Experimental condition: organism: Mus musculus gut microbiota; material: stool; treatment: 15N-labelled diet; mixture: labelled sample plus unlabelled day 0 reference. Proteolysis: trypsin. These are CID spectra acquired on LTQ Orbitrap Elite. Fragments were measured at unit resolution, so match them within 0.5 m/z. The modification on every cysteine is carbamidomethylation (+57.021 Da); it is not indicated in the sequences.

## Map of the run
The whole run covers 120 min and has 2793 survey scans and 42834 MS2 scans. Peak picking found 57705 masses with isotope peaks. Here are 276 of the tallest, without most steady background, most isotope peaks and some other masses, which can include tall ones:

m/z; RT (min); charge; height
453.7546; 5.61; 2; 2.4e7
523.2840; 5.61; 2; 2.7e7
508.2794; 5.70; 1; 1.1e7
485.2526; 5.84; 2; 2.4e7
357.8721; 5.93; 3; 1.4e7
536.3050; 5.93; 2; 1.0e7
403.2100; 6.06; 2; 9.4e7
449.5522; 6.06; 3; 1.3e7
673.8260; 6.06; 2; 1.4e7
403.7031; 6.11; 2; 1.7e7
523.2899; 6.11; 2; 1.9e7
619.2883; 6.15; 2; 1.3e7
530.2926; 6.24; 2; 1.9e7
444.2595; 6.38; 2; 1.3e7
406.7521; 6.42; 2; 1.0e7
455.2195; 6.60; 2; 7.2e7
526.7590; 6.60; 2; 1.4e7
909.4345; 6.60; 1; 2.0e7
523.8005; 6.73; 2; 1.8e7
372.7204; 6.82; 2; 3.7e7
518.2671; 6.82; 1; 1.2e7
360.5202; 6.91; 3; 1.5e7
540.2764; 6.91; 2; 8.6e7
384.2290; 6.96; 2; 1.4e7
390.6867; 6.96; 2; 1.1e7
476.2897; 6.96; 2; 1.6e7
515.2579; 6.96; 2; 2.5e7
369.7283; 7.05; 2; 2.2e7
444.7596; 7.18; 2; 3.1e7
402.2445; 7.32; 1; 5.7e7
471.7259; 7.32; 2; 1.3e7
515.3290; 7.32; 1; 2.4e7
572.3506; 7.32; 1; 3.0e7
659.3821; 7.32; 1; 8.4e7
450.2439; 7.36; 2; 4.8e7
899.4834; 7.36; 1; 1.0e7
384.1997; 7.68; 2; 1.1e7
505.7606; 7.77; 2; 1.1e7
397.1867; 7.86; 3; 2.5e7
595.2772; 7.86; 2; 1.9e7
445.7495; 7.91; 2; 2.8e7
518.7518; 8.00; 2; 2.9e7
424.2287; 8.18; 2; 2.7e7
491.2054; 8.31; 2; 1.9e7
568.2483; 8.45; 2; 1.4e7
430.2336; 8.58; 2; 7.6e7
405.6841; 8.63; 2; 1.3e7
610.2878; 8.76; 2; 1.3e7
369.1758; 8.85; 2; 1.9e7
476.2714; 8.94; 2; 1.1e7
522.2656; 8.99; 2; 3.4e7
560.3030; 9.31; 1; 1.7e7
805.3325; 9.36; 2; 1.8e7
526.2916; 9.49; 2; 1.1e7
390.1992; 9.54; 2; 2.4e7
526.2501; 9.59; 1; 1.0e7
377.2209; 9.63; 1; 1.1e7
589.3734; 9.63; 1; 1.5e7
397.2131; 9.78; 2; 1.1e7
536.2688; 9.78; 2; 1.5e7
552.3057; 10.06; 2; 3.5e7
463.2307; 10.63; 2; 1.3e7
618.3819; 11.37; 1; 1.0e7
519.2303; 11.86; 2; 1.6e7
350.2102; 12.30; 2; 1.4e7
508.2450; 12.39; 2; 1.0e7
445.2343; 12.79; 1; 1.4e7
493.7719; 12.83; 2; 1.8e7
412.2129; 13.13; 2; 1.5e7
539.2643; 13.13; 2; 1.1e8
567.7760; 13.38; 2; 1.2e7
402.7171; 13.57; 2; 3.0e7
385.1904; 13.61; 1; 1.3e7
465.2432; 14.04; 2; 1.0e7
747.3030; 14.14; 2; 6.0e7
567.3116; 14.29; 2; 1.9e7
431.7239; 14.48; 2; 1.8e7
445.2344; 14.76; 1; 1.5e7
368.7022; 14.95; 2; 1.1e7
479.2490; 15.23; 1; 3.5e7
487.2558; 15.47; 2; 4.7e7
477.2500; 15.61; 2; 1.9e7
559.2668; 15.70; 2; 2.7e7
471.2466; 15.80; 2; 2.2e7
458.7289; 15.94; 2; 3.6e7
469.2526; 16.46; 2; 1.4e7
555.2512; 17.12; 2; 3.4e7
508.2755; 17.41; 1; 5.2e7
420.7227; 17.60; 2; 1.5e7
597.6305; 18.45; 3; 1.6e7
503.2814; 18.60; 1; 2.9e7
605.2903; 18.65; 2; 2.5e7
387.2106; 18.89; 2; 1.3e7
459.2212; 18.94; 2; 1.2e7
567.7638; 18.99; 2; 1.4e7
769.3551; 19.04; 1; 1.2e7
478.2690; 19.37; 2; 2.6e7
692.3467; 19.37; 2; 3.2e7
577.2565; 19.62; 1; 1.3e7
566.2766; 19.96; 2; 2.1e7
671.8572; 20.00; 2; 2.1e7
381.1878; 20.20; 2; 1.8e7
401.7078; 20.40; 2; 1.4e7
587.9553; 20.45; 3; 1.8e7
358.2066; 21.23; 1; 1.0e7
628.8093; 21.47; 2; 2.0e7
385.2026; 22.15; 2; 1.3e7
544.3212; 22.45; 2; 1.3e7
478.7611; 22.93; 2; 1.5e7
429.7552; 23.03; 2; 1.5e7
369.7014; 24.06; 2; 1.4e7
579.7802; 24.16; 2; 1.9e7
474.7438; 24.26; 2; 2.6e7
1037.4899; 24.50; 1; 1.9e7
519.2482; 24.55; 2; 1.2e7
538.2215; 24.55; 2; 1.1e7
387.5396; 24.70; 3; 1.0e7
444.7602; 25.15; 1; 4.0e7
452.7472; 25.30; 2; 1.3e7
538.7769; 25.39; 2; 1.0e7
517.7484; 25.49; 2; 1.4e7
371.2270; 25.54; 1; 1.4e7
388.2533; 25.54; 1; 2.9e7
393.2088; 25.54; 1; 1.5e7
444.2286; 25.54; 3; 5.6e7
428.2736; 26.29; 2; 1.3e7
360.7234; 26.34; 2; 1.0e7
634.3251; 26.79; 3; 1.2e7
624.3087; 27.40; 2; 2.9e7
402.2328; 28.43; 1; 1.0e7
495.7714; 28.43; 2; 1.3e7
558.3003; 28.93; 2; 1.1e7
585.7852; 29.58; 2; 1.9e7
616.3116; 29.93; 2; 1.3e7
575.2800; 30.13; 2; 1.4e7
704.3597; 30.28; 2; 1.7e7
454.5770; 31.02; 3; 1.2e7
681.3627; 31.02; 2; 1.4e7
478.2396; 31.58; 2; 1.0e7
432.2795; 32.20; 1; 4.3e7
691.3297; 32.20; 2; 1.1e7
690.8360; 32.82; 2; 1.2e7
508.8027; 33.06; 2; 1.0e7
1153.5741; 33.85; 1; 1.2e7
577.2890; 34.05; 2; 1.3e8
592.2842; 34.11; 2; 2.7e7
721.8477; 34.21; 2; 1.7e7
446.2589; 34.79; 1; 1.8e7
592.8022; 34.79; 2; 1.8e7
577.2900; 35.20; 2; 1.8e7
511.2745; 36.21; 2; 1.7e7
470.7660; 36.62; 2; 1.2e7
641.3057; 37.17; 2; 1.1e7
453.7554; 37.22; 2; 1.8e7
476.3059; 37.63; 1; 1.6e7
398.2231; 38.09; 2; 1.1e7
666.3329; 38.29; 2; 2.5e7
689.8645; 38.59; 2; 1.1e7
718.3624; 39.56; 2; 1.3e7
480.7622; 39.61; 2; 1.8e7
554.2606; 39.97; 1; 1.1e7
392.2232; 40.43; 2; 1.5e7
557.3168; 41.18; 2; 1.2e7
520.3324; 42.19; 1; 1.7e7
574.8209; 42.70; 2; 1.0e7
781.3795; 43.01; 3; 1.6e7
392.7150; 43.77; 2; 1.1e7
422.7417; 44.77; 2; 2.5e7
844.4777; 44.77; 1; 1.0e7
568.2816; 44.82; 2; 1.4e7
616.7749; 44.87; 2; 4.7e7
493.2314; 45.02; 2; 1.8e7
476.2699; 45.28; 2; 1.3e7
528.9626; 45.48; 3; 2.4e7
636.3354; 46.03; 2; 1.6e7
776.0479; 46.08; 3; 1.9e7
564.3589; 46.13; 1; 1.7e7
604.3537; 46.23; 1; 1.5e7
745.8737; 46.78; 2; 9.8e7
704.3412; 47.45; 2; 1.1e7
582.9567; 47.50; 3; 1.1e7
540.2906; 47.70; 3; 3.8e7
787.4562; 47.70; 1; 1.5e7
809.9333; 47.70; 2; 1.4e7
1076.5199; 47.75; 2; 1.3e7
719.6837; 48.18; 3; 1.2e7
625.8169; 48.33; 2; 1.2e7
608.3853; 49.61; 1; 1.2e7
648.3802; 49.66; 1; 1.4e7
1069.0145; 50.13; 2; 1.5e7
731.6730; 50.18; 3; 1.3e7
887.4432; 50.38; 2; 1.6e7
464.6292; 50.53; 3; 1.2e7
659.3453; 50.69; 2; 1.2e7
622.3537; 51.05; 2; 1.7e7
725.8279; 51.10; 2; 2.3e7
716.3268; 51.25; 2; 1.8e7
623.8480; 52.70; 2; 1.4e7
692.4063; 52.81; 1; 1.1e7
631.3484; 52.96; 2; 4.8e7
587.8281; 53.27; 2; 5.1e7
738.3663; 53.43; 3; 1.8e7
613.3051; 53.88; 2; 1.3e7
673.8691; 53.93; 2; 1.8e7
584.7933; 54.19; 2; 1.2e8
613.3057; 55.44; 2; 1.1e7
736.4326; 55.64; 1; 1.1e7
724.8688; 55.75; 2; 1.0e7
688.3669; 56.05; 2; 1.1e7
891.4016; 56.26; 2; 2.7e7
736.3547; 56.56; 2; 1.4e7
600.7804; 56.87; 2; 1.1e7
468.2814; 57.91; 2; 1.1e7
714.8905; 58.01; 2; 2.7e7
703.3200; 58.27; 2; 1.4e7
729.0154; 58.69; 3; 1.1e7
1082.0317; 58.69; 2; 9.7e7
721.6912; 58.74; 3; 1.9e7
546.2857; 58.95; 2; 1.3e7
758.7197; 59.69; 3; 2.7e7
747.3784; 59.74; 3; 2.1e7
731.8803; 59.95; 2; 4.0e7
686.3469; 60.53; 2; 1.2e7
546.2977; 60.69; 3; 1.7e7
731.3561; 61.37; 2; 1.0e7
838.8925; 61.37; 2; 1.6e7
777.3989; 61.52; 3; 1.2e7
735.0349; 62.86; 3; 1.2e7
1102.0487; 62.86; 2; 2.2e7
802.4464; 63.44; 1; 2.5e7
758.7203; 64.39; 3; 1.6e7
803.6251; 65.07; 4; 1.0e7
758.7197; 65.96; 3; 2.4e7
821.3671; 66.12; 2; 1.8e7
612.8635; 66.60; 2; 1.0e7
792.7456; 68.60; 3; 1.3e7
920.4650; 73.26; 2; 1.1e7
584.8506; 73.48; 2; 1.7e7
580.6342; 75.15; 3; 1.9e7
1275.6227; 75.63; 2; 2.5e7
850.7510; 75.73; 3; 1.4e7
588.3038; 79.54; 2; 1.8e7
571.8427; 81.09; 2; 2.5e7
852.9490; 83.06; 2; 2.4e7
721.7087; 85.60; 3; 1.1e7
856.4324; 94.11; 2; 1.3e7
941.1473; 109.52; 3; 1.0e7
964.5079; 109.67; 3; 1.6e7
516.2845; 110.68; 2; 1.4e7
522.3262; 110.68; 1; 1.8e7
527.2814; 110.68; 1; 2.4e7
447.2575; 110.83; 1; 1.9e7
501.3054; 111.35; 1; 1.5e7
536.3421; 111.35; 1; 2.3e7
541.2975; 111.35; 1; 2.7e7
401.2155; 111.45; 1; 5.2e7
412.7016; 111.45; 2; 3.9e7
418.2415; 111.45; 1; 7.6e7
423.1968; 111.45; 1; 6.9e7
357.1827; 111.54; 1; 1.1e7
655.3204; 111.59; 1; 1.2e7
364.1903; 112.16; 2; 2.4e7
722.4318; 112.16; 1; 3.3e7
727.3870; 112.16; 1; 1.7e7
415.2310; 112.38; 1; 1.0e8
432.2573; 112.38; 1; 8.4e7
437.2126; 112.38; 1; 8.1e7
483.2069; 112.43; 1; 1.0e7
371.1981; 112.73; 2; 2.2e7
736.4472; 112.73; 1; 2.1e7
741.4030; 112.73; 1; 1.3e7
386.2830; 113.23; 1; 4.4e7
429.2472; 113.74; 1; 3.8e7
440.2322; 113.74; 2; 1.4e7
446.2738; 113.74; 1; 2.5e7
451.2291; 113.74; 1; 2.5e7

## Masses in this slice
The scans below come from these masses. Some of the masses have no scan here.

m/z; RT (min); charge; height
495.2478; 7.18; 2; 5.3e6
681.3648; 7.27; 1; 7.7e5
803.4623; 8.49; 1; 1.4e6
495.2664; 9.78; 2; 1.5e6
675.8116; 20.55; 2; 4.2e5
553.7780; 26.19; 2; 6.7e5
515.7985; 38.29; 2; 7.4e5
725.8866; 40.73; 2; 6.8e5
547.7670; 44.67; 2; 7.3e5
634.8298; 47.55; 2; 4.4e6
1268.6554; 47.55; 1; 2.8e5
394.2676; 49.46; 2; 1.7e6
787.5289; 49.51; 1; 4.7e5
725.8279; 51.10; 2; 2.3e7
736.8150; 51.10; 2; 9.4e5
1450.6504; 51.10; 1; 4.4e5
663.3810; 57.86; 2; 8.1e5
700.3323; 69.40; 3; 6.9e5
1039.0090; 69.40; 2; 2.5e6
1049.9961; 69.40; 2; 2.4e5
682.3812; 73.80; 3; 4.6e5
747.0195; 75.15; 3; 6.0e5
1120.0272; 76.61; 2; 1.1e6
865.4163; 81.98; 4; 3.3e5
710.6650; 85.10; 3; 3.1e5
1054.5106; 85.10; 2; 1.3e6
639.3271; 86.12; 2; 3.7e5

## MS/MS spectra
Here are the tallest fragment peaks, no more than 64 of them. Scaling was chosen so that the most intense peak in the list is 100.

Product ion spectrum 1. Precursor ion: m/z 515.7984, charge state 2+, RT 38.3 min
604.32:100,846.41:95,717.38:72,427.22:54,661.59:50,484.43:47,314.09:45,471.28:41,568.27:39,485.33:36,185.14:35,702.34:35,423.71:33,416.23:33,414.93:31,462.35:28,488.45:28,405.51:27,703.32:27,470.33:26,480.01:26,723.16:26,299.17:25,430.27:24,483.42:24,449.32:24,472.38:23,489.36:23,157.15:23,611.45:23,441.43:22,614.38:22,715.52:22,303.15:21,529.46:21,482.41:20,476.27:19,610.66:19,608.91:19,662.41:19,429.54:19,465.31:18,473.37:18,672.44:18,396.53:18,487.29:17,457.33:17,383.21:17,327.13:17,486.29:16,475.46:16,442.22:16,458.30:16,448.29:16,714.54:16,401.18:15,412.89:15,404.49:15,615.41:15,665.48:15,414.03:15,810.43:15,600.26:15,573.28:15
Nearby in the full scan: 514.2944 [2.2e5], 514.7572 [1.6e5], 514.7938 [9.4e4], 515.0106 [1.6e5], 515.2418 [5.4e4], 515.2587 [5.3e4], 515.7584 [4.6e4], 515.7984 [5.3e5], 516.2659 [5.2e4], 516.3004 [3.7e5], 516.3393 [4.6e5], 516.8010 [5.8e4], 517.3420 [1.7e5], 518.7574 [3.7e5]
Peak labels:
303.15: y2
416.23: y3
604.32: y5
717.38: y6
846.41: y7
423.71: y7^2
185.14: b2
314.09: b3
427.22: b4
157.15: a2 or y1-H2O
Possible peptides:
1) AIELSTLQR 0.90
2) ALEELATKR 0.10
Different peptides fit this precursor.

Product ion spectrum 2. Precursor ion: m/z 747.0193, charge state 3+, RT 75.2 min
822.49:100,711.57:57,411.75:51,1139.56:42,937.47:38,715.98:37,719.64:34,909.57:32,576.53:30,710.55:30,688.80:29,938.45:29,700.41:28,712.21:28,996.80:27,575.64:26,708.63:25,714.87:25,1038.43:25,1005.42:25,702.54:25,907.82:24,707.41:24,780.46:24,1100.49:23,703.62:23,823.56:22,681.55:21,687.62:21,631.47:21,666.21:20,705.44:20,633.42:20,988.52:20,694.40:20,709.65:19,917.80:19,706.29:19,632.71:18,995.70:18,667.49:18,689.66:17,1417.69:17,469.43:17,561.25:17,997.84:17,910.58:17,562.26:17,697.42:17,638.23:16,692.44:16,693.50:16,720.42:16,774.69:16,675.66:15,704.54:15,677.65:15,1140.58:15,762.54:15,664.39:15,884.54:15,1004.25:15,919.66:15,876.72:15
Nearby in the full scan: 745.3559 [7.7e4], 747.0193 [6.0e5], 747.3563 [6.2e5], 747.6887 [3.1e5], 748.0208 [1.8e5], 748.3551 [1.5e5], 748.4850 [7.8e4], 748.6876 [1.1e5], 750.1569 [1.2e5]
Peak labels:
822.49: y7
411.75: y7^2
937.47: y8
469.43: y8^2
1100.49: y9
780.46: b7
909.57: b8
1139.56: b10
1417.69: b12
707.41: y6-H2O
561.25: b10-H2O^2
700.41: b12-H2O^2
988.52: b17-H2O^2
823.56: y7 iso1
910.58: b8 iso1
938.45: y8 iso1
1140.58: b10 iso1
Possible peptides:
1) IN[Deamidated]GFTFVETEYDPYTNTVK 0.80

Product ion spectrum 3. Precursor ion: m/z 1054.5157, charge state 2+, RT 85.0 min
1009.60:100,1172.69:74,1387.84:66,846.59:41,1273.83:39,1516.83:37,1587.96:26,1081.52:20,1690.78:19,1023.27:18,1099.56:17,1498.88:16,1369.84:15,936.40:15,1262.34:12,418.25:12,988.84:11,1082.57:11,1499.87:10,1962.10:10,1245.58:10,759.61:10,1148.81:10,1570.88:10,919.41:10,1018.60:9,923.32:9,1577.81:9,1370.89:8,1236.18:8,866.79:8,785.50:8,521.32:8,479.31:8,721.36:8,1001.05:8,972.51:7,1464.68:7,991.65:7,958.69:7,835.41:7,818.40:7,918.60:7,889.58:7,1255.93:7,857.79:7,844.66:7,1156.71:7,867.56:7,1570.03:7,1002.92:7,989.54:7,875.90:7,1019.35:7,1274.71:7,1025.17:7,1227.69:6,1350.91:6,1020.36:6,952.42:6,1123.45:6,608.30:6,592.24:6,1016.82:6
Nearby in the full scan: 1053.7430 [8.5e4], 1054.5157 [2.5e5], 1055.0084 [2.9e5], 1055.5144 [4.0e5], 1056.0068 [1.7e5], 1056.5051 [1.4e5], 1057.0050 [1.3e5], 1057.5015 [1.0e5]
Peak labels:
418.25: y4
759.61: y7
846.59: y8
1009.60: y9
1172.69: y10
1273.83: y11
1387.84: y12
1516.83: y13
1587.96: y14
875.90: y15^2
521.32: b4
592.24: b5
721.36: b6
835.41: b7
936.40: b8
1099.56: b9
1464.68: b12
1577.81: b13
1690.78: b14
1962.10: b17
991.65: y9-H2O
1255.93: y11-H2O
1369.84: y12-H2O
1498.88: y13-H2O
1570.03: y14-H2O
1570.88: y14-NH3
785.50: y14-H2O^2
818.40: b7-NH3
918.60: b8-H2O
919.41: b8-NH3
1081.52: b9-H2O
1245.58: b10-NH3
1274.71: y11 iso1
1370.89: y12-H2O iso1
1499.87: y13-H2O iso1
Possible peptides:
1) IDEYAENTYYSDIISALK 0.90

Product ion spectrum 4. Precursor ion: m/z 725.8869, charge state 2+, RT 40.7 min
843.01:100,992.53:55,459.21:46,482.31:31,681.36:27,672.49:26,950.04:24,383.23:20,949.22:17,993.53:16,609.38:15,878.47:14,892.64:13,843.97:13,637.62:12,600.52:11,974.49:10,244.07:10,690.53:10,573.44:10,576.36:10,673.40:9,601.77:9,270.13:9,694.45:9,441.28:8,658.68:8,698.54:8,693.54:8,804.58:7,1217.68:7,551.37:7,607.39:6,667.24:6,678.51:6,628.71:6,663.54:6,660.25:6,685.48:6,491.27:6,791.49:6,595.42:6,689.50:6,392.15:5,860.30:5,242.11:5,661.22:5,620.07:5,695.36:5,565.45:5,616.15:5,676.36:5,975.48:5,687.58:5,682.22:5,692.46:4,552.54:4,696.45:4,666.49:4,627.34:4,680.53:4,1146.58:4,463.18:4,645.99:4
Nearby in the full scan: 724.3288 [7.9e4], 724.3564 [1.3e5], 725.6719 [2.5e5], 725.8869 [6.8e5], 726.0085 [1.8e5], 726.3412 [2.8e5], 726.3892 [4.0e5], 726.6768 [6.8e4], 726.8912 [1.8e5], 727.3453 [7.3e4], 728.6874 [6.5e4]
Peak labels:
459.21: y6
660.25: y8
860.30: y10
676.36: y15^2
383.23: b4
678.51: b7
791.49: b8
878.47: b9
992.53: b10
1146.58: b12
1217.68: b13
609.38: b13^2
681.36: b15^2
441.28: y6-H2O
974.49: b10-H2O
573.44: b6-H2O or y7
993.53: b10 iso1
Possible peptides:
1) VLLGAHSLSNPGAGSA 0.99

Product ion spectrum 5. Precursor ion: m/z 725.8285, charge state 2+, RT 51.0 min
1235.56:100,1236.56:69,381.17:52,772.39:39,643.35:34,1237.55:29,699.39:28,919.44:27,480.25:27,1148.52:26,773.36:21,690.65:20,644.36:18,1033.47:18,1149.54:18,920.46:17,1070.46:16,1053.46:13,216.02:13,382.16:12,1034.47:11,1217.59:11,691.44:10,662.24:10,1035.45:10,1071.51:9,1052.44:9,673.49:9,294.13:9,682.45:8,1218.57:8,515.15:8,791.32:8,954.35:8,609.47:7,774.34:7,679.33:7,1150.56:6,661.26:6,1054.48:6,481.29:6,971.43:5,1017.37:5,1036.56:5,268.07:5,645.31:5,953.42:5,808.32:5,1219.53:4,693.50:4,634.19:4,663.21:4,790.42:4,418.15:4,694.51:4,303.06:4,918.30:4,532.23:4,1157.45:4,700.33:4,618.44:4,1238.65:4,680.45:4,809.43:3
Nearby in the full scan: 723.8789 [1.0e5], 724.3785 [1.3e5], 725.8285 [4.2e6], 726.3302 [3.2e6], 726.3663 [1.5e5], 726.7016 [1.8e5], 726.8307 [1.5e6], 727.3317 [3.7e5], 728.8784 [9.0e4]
Peak labels:
294.13: y2
381.17: y3
480.25: y4
643.35: y5
772.39: y6
919.44: y7
1033.47: y8
1148.52: y9
1235.56: y10
618.44: y10^2
682.45: y11^2
216.02: b2
303.06: b3
418.15: b4
532.23: b5
679.33: b6
808.32: b7
971.43: b8
1070.46: b9
1157.45: b10
1217.59: y10-H2O
673.49: y11-H2O^2
515.15: b5-NH3
661.26: b6-H2O
662.24: b6-NH3
790.42: b7-H2O
791.32: b7-NH3
953.42: b8-H2O
954.35: b8-NH3
1052.44: b9-H2O
1053.46: b9-NH3
382.16: y3 iso1
481.29: y4 iso1
644.36: y5 iso1
663.21: b6-NH3 iso1
680.45: b6 iso1
773.36: y6 iso1
920.46: y7 iso1
1034.47: y8 iso1
1054.48: b9-NH3 iso1
1071.51: b9 iso1
1149.54: y9 iso1
1236.56: y10 iso1
Possible peptides:
1) SQSDNFEYVSFK 0.99

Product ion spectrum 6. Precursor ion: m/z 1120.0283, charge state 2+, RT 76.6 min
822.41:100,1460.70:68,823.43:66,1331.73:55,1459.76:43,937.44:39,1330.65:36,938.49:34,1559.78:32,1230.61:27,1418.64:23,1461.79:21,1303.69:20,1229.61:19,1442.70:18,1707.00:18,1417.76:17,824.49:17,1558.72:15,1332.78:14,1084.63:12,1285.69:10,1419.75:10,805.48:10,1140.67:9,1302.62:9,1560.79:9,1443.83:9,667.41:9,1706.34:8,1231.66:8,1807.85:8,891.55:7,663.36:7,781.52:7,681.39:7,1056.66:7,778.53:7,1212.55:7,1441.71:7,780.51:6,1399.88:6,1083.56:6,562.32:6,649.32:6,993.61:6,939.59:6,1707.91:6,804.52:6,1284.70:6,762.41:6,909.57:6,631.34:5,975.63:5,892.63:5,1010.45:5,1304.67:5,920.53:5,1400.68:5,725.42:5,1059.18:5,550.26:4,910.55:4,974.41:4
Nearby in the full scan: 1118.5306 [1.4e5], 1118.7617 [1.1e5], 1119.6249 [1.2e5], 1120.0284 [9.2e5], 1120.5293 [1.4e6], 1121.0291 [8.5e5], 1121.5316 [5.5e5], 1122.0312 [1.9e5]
Peak labels:
562.32: y5
725.42: y6
822.41: y7
937.44: y8
1229.61: y10
1330.65: y11
1459.76: y12
1558.72: y13
681.39: b6
780.51: b7
909.57: b8
1010.45: b9
1302.62: b11
1417.76: b12
804.52: y7-H2O
805.48: y7-NH3
920.53: y8-NH3
1083.56: y9-NH3
1212.55: y10-NH3
1441.71: y12-H2O
1442.70: y12-NH3
663.36: b6-H2O
762.41: b7-H2O
891.55: b8-H2O
993.61: b9-NH3
1284.70: b11-H2O
1285.69: b11-NH3
823.43: y7 iso1
892.63: b8-H2O iso1
1443.83: y12-NH3 iso1
Possible peptides:
1) IN[Deamidated]GFTFVETEYDPYTNTVK 0.60

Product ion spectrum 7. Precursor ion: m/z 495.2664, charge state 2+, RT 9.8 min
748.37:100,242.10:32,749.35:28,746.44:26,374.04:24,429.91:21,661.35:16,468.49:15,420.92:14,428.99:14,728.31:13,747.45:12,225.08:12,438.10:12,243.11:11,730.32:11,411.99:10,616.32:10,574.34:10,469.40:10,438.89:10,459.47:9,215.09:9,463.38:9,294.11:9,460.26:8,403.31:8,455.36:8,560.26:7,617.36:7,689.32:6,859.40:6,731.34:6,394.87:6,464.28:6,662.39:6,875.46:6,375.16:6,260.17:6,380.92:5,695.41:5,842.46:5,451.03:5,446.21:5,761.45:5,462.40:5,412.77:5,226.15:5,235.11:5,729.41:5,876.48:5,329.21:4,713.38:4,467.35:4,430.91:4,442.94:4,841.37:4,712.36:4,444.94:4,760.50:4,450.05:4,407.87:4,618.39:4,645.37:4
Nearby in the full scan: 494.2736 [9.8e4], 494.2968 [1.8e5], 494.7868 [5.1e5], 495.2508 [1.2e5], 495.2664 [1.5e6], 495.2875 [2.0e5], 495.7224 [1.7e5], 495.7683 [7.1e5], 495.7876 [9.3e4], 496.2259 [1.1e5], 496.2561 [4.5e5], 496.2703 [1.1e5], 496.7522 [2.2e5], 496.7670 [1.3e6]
Peak labels:
260.17: y2
560.26: y5
661.35: y6
748.37: y7
242.10: b2
329.21: b3
616.32: b6
730.32: b7
859.40: y8-NH3
225.08: b2-NH3
712.36: b7-H2O
713.38: b7-NH3
841.37: b8-NH3
429.91: b8^2 or y8-H2O^2
662.39: y6 iso1
749.35: y7 iso1
Possible peptides:
1) LQSTADNKL 0.99

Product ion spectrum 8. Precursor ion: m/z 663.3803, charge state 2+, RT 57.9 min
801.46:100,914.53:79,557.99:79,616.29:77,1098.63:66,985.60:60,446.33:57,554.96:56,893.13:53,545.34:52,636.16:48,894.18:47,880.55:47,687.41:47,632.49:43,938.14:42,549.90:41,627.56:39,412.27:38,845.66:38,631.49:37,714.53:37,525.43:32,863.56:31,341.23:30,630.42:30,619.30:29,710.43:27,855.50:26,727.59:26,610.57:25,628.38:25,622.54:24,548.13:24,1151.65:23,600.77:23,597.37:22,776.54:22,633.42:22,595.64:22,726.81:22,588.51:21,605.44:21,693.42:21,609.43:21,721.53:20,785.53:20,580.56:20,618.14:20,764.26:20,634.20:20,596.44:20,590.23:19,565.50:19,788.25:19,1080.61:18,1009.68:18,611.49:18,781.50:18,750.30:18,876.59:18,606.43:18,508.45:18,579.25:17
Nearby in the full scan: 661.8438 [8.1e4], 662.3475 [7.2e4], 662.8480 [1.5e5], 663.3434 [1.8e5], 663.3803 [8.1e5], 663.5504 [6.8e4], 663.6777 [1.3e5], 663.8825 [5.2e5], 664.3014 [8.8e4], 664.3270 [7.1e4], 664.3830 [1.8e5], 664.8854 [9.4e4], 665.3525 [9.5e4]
Peak labels:
446.33: y4
545.34: y5
616.29: y6
687.41: y7
801.46: y8
914.53: y9
985.60: y10
1098.63: y11
549.90: y11^2
341.23: b3
412.27: b4
525.43: b5
710.43: b7
781.50: b8
880.55: b9
1009.68: b10
1080.61: b11
1151.65: b12
693.42: b7-NH3
Possible peptides:
1) NILALNAAVEAAR 0.99

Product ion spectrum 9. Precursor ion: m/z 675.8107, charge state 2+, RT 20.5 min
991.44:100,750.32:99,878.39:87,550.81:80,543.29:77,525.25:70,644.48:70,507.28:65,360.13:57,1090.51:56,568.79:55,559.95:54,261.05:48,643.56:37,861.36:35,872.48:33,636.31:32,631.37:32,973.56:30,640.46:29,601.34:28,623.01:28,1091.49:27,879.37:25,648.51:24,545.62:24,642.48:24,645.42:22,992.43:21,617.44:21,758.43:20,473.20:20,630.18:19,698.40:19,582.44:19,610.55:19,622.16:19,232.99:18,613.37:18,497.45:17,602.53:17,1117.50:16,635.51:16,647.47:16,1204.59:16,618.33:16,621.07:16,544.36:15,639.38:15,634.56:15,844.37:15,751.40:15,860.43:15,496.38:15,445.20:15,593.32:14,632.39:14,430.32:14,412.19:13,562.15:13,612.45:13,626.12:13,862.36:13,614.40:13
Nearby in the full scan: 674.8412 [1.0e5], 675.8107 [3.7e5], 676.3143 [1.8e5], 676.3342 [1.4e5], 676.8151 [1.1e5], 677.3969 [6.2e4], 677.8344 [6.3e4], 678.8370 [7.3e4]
Peak labels:
507.28: y5
636.31: y6
750.32: y7
878.39: y8
991.44: y9
496.38: y9^2
1090.51: y10
610.55: y11^2
261.05: b2
360.13: b3
473.20: b4
601.34: b5
844.37: b7
1117.50: b10
1204.59: b11
698.40: b6-NH3
445.20: a4
751.40: y7 iso1
879.37: y8 iso1
992.43: y9 iso1
1091.49: y10 iso1
Possible peptides:
1) MEVLQNETGDSK 0.99

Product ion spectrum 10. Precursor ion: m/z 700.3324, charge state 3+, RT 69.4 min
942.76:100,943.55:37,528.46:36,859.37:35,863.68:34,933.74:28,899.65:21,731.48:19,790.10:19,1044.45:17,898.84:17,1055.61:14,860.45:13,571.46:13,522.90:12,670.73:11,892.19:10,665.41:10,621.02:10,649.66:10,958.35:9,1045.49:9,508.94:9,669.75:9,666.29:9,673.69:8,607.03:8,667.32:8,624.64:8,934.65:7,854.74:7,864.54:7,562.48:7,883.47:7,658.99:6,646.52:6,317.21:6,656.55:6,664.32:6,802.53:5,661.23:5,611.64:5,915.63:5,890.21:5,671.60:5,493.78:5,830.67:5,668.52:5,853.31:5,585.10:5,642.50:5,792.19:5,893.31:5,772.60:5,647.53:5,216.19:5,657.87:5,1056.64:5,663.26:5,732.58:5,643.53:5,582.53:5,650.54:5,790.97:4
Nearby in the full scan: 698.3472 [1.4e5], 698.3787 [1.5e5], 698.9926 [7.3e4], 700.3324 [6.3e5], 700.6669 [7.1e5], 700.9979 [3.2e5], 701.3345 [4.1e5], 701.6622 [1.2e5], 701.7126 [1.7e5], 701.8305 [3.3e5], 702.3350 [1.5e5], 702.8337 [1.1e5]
Peak labels:
317.21: y3
731.48: y7
802.53: y8
859.37: y9
958.35: y10
1055.61: y11
528.46: y11^2
585.10: y12^2
670.73: y14^2
790.10: y16^2
863.68: y17^2
898.84: y18^2
942.76: y19^2
216.19: b2
1044.45: b10
522.90: b10^2
571.46: b11^2
621.02: b12^2
649.66: b13^2
892.19: b18^2
732.58: y7 iso1
860.45: y9 iso1
1045.49: b10 iso1
1056.64: y11 iso1
Possible peptides:
1) SQSAFSEDGLPVGAGLEDLGK, carrying a sodium ion in place of a proton (+21.982 Da) at an undetermined site 0.90

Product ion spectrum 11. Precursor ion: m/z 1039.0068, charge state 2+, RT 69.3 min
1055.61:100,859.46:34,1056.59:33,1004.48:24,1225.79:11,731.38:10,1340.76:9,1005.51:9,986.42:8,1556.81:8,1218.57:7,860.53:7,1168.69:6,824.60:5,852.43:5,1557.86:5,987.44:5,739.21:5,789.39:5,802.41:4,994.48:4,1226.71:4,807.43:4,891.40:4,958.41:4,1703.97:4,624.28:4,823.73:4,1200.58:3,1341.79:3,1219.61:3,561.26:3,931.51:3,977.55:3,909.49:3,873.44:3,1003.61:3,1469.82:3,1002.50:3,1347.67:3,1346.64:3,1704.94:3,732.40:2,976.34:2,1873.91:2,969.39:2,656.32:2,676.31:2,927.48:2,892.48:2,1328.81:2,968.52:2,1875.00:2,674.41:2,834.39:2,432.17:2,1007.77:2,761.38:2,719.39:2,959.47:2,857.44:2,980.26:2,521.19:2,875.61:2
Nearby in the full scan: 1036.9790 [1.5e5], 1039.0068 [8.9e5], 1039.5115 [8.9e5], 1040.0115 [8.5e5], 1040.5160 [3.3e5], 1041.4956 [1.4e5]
Against scan 10, this peptide measures about 21.98 Da lighter. The peaks in common include that scan's y7, y8, y9, y10 and y11. Shifted by that mass, divided by the ion's charge: that scan's y19^2 to 931.51.
Peak labels:
432.17: y4
561.26: y5
674.41: y6
731.38: y7
802.41: y8
859.46: y9
958.41: y10
1055.61: y11
1168.69: y12
1225.79: y13
1340.76: y14
1469.82: y15
1556.81: y16
1703.97: y17
931.51: y19^2
909.49: b9
1218.57: b12
1346.64: b14
1873.91: b19
656.32: y6-H2O
986.42: y20-H2O^2
719.39: b7-H2O
834.39: b8-H2O
891.40: b9-H2O
1004.48: b10-H2O
1200.58: b12-H2O
994.48: a10
732.40: y7 iso1
860.53: y9 iso1
959.47: y10 iso1
1005.51: b10-H2O iso1
1056.59: y11 iso1
1219.61: b12 iso1
1226.71: y13 iso1
1341.79: y14 iso1
1347.67: b14 iso1
1557.86: y16 iso1
1704.94: y17 iso1
1875.00: b19 iso1
Possible peptides:
1) SQSAFSEDGLPVGAGLEDLGK 0.99

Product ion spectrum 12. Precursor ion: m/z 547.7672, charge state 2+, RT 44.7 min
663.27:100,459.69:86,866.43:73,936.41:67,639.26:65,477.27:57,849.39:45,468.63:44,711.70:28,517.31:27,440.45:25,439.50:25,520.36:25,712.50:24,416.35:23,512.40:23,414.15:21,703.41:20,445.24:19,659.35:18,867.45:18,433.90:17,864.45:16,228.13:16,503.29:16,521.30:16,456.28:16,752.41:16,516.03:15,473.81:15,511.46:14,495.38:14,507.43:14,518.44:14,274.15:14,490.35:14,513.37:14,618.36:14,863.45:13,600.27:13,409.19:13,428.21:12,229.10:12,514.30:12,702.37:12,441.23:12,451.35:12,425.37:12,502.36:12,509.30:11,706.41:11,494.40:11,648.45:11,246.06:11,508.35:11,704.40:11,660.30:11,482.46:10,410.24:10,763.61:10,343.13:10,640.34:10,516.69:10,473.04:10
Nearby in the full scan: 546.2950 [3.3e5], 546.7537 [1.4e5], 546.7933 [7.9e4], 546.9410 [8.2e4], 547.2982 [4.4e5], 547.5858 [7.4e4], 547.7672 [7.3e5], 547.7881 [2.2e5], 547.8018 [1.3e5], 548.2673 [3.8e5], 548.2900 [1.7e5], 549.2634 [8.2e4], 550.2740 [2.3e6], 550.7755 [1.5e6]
Peak labels:
477.27: y5
663.27: y6
849.39: y7
425.37: y7^2
936.41: y8
468.63: y8^2
414.15: b4-H2O
600.27: b5-H2O
228.13: y2-H2O or b3-H2O
246.06: b3 or y2
Possible peptides:
1) SASWWGSSVK 0.99

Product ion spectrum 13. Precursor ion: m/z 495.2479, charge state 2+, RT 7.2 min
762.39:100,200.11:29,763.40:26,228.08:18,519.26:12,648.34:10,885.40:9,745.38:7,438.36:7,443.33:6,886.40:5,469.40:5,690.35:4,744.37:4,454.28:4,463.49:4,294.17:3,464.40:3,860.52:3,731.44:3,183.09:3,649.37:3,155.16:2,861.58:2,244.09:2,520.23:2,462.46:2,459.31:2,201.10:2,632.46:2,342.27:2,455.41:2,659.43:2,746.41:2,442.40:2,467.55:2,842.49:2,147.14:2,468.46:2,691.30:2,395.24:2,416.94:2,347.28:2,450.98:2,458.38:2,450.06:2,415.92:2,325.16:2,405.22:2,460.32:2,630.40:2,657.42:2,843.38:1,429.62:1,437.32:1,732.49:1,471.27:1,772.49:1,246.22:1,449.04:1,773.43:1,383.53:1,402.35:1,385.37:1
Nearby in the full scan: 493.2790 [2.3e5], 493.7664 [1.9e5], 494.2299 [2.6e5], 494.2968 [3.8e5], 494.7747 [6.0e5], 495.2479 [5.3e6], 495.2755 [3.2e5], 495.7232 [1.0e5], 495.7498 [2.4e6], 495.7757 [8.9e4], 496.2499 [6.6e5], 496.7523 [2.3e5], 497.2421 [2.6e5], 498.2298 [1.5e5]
Peak labels:
519.26: y5
648.34: y6
762.39: y7
438.36: y8^2
228.08: b2
342.27: b3
745.38: y7-NH3
454.28: b4-NH3
200.11: a2
443.33: a4
520.23: y5 iso1
649.37: y6 iso1
746.41: y7-NH3 iso1
763.40: y7 iso1
Possible peptides:
1) NINEGDTVK 0.99

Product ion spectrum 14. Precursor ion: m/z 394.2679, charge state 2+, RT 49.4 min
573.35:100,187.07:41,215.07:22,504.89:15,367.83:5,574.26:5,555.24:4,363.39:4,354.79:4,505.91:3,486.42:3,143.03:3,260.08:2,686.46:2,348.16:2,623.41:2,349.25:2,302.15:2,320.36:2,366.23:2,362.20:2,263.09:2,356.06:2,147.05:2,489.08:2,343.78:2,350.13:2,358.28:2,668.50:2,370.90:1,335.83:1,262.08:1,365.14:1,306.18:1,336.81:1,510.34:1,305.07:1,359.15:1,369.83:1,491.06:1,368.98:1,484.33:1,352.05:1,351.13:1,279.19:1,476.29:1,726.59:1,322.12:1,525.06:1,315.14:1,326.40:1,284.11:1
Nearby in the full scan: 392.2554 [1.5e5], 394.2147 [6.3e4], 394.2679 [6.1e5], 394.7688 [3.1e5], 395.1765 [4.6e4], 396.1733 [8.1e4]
Peak labels:
260.08: y2
486.42: y4
573.35: y5
686.46: y6
215.07: b2
302.15: b3
623.41: b6-H2O
187.07: a2
574.26: y5 iso1
Possible peptides:
1) TLSLLLK 0.98

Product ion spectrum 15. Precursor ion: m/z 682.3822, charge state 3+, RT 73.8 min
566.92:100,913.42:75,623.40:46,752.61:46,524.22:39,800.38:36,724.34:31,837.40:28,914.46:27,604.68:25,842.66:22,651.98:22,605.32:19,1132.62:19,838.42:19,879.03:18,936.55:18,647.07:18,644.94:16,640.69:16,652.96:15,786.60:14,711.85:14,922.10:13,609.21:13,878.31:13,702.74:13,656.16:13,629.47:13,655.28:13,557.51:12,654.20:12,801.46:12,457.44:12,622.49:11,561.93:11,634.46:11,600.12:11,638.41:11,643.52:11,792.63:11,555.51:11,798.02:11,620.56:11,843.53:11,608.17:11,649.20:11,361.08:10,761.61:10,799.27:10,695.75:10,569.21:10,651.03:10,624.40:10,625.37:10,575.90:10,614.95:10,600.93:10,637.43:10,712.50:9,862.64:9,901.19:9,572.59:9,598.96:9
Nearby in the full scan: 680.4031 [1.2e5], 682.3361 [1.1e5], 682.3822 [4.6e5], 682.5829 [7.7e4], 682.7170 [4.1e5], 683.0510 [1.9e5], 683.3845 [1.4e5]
Peak labels:
361.08: y3
524.22: y4
724.34: y6
837.40: y7
936.55: y8
1132.62: y10
566.92: y10^2
800.38: b8
913.42: b9
457.44: b9^2
555.51: b11^2
711.85: b14^2
761.61: b15^2
752.61: b15-H2O^2
605.32: y5-H2O or b12^2
623.40: y11^2 or y5
801.46: b8 iso1
838.42: y7 iso1
914.46: b9 iso1
Possible peptides:
1) TADKGDVIIPVVITVYADR 0.99

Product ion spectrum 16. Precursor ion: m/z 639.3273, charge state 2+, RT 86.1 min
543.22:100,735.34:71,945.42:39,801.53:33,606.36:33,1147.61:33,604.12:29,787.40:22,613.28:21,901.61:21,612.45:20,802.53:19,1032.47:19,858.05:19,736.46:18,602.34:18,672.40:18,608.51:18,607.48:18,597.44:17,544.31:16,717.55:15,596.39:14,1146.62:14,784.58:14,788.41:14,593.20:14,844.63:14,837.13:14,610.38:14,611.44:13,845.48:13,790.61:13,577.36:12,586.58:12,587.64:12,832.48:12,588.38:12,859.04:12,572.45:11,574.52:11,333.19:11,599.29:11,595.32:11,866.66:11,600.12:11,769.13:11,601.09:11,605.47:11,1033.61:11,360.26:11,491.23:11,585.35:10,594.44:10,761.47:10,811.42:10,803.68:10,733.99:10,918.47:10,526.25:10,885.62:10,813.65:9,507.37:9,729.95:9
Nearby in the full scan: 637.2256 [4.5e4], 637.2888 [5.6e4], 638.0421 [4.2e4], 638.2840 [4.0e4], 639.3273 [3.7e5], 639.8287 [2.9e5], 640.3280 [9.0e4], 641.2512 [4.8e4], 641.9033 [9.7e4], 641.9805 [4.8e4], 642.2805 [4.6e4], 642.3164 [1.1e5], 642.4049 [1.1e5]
Peak labels:
333.19: y3
543.22: y5
672.40: y6
787.40: y7
918.47: y8
360.26: b3
491.23: b4
606.36: b5
735.34: b6
832.48: b7
945.42: b8
1032.47: b9
1146.62: b10
526.25: y5-NH3
588.38: b5-H2O
544.31: y5 iso1
736.46: b6 iso1
788.41: y7 iso1
1033.61: b9 iso1
Possible peptides:
1) VFLMDEPLSNL 0.99

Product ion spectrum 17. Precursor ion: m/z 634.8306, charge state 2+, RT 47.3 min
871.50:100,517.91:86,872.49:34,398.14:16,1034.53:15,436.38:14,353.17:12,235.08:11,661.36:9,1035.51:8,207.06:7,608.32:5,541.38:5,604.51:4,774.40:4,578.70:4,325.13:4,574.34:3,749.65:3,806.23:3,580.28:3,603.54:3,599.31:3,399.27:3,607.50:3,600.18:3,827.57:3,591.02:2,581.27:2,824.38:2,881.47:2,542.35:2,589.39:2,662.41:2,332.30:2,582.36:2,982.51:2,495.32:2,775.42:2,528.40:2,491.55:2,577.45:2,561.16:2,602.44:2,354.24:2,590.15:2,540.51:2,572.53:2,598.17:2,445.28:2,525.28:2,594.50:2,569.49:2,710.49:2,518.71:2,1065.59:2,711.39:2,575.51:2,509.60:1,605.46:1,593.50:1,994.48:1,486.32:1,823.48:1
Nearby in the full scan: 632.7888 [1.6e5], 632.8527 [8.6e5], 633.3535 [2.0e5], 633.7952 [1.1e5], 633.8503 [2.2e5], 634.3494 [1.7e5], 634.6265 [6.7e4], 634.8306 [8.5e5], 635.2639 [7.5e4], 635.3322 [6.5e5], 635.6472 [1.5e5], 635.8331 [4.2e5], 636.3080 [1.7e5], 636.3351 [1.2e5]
Peak labels:
332.30: y4
574.34: y6
661.36: y7
774.40: y8
871.50: y9
436.38: y9^2
1034.53: y10
517.91: y10^2
599.31: y11^2
235.08: b2
398.14: b3
608.32: b5
824.38: b7
207.06: a2
580.28: a5
399.27: b3 iso1
575.51: y6 iso1
662.41: y7 iso1
775.42: y8 iso1
872.49: y9 iso1
1035.51: y10 iso1
Possible peptides:
1) AYYPISEIGAGK 0.99

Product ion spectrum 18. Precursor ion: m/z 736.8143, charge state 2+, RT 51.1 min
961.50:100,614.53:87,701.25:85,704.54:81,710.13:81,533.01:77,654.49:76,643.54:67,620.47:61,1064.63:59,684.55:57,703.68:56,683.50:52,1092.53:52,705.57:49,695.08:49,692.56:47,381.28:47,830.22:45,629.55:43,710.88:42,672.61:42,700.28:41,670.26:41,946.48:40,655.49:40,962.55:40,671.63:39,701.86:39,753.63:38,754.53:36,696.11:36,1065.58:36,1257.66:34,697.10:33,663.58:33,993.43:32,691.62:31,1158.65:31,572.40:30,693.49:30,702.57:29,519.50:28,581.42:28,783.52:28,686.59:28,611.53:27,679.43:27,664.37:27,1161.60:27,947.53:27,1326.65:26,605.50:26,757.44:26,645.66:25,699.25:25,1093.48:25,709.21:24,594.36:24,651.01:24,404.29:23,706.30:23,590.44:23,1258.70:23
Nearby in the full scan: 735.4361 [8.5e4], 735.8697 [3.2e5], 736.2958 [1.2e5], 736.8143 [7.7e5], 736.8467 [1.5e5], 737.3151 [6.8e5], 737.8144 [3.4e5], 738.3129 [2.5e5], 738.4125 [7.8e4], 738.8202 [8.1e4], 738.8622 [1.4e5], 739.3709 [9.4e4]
Compared with scan 5, the neutral mass is about 21.97 Da heavier. Shared peaks include scan 5's y3 and y5. Moved by the same mass: that scan's b6 to 701.25, b7 to 830.22, b8 to 993.43, b9 to 1092.53, y10 to 1257.66.
Peak labels:
381.28: y3
643.54: y5
1257.66: y10
629.55: y10^2
701.25: b6
830.22: b7
993.43: b8
1092.53: b9
1326.65: b11
1161.60: b10-H2O
1093.48: b9 iso1
1258.70: y10 iso1
Possible peptides:
1) SQSDNFEYVSFK and a sodium ion in place of a proton (+21.982 Da), position not fixed by the fragments 0.90

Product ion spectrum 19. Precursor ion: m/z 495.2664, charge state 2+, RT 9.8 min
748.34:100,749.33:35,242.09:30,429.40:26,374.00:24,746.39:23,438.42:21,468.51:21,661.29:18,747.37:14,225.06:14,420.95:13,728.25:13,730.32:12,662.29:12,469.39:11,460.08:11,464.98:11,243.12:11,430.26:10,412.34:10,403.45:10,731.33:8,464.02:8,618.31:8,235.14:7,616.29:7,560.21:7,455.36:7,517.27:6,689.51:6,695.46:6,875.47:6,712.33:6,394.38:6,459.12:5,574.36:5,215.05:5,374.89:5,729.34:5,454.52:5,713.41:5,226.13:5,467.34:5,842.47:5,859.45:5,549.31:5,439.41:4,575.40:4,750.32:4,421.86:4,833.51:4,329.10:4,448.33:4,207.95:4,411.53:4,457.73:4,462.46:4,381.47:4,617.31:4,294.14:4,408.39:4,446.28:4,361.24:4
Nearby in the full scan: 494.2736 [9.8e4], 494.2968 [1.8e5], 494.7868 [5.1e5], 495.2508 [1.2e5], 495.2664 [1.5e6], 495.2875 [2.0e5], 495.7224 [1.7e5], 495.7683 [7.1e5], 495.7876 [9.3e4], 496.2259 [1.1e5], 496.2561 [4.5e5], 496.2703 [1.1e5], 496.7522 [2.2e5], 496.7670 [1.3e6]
Same precursor as scan 7 and at about the same time. The peaks in common include scan 7's b2, b3, b6, b7, y5, y6 and y7.
Peak labels:
560.21: y5
661.29: y6
748.34: y7
242.09: b2
329.10: b3
616.29: b6
730.32: b7
859.45: y8-NH3
225.06: b2-NH3
712.33: b7-H2O
749.33: y7 iso1
Possible peptides:
1) LQSTADNKL 0.99

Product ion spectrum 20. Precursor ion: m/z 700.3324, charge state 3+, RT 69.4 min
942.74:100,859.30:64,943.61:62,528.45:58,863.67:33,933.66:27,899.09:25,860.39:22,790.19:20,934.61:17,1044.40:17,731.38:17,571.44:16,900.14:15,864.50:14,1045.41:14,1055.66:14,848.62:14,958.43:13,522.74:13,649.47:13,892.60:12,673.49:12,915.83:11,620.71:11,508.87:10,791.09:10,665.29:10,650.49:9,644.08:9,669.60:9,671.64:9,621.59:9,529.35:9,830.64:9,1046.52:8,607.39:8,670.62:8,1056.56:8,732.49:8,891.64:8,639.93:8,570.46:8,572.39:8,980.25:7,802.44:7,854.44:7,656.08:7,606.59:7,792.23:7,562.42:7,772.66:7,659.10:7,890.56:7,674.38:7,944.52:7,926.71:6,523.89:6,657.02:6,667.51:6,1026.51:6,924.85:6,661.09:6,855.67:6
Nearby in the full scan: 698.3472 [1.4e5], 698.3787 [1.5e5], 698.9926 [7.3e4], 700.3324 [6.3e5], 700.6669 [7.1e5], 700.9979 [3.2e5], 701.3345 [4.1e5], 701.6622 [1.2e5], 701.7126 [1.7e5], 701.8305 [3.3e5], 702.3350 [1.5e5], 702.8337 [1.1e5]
The same precursor as scan 10 and at about the same time. A modification may sit on another residue here, which would move the fragments between the two sites. The peaks in common include that scan's y9, y10, y11, y11^2, y16^2, y17^2, y18^2 and y19^2.
Peak labels:
731.38: y7
802.44: y8
859.30: y9
958.43: y10
1055.66: y11
528.45: y11^2
790.19: y16^2
863.67: y17^2
899.09: y18^2
942.74: y19^2
1044.40: b10
522.74: b10^2
571.44: b11^2
620.71: b12^2
649.47: b13^2
732.49: y7 iso1
860.39: y9 iso1
1045.41: b10 iso1
1056.56: y11 iso1
Possible peptides:
1) SQSAFSEDGLPVGAGLEDLGK with a sodium ion in place of a proton (+21.982 Da) (unlocalised) 0.90

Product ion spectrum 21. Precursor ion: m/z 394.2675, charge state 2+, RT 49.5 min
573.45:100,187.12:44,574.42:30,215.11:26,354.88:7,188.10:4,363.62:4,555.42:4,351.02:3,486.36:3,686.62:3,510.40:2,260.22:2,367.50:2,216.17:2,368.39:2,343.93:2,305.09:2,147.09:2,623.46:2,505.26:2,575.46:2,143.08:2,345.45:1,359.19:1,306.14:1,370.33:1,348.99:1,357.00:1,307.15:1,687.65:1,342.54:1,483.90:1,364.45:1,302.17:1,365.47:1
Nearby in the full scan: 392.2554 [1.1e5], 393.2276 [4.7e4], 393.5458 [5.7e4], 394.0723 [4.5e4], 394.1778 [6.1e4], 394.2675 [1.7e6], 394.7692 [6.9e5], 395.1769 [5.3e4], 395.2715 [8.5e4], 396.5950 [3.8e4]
The same precursor as scan 14 and at about the same time. Recurring here: that scan's b2, y2, y4, y5 and y6.
Peak labels:
260.22: y2
486.36: y4
573.45: y5
686.62: y6
215.11: b2
555.42: y5-H2O
510.40: b5-H2O
187.12: a2
574.42: y5 iso1
687.65: y6 iso1
Possible peptides:
1) TLSLLLK 0.98

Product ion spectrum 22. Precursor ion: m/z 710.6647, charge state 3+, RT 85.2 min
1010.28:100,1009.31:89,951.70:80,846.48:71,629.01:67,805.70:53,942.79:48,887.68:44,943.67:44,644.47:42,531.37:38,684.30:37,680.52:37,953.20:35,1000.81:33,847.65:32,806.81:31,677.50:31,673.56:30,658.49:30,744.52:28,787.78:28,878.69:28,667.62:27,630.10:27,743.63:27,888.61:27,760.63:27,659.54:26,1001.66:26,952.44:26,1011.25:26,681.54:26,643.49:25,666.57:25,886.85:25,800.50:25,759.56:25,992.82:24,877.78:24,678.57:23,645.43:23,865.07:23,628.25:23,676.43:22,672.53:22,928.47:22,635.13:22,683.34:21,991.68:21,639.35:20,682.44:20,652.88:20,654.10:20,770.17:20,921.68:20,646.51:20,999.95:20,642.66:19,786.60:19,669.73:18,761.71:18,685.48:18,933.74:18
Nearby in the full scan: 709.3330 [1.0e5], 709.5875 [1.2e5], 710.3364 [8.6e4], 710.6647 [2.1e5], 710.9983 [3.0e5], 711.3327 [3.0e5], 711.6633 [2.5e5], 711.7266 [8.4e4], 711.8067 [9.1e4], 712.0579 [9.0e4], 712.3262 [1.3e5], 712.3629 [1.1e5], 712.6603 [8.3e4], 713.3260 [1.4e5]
Relative to scan 3, the neutral mass is about 21.96 Da heavier. The peaks in common include that scan's y7 and y8. Moved by the same mass, divided by the ion's charge: scan 3's y15^2 to 886.85.
Peak labels:
531.37: y5
644.47: y6
759.56: y7
846.48: y8
770.17: y13^2
805.70: y14^2
886.85: y15^2
951.70: y16^2
800.50: b13^2
677.50: b11-H2O^2
1009.31: y17^2 or y9
645.43: y6 iso1
847.65: y8 iso1
Possible peptides:
1) IDEYAENTYYSDIISALK + a sodium ion in place of a proton (+21.982 Da) (site open) 0.90

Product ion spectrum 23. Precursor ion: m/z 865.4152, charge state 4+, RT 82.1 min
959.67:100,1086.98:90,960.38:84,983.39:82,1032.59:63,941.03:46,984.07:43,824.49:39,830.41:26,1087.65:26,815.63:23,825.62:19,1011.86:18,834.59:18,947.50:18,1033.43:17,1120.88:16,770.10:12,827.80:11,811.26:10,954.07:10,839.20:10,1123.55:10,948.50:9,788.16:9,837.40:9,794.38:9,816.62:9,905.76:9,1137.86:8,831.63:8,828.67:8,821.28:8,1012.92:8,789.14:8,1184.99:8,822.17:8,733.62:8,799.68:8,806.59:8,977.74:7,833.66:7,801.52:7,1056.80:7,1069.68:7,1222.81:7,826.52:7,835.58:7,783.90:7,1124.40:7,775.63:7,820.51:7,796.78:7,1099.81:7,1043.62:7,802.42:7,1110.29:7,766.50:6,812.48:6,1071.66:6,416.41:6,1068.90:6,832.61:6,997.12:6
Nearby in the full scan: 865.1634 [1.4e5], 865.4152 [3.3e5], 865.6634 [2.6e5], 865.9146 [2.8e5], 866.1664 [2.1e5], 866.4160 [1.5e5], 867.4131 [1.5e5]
Peak labels:
824.49: y6
770.10: y12^2
905.76: y15^2
1011.86: y17^2
1137.86: y19^2
959.67: y25^3
983.39: y26^3
1032.59: y27^3
1086.98: y28^3
1071.66: b10
960.38: b18^2
825.62: y6 iso1
Possible peptides:
1) VTYFAGPDGYIHDPDGVDTEEKLNYILEMR via the M+1 peak 0.85

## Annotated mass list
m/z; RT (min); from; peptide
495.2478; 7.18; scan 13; NINEGDTVK
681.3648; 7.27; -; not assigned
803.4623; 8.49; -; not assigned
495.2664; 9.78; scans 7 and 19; LQSTADNKL
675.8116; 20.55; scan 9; MEVLQNETGDSK
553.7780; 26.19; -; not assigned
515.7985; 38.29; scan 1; AIELSTLQR
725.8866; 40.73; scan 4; VLLGAHSLSNPGAGSA
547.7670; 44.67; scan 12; SASWWGSSVK
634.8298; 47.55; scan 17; AYYPISEIGAGK
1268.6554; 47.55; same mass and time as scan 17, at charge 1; AYYPISEIGAGK
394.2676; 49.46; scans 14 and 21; TLSLLLK
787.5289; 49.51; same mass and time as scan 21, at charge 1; TLSLLLK
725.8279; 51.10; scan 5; SQSDNFEYVSFK
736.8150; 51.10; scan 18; SQSDNFEYVSFK plus a sodium ion in place of a proton (+21.982 Da), site not determined
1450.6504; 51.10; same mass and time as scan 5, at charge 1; SQSDNFEYVSFK
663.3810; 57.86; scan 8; NILALNAAVEAAR
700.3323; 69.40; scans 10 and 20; SQSAFSEDGLPVGAGLEDLGK + a sodium ion in place of a proton (+21.982 Da) (site open)
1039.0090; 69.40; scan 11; SQSAFSEDGLPVGAGLEDLGK
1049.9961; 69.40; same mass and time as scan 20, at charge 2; SQSAFSEDGLPVGAGLEDLGK with a sodium ion in place of a proton (+21.982 Da) (unlocalised)
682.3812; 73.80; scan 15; TADKGDVIIPVVITVYADR
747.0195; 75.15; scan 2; IN[Deamidated]GFTFVETEYDPYTNTVK (uncertain)
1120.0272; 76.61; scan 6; IN[Deamidated]GFTFVETEYDPYTNTVK (uncertain)
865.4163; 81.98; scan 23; VTYFAGPDGYIHDPDGVDTEEKLNYILEMR via the M+1 peak
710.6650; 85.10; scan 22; IDEYAENTYYSDIISALK plus a sodium ion in place of a proton (+21.982 Da), site not determined
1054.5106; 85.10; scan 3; IDEYAENTYYSDIISALK
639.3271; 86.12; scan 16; VFLMDEPLSNL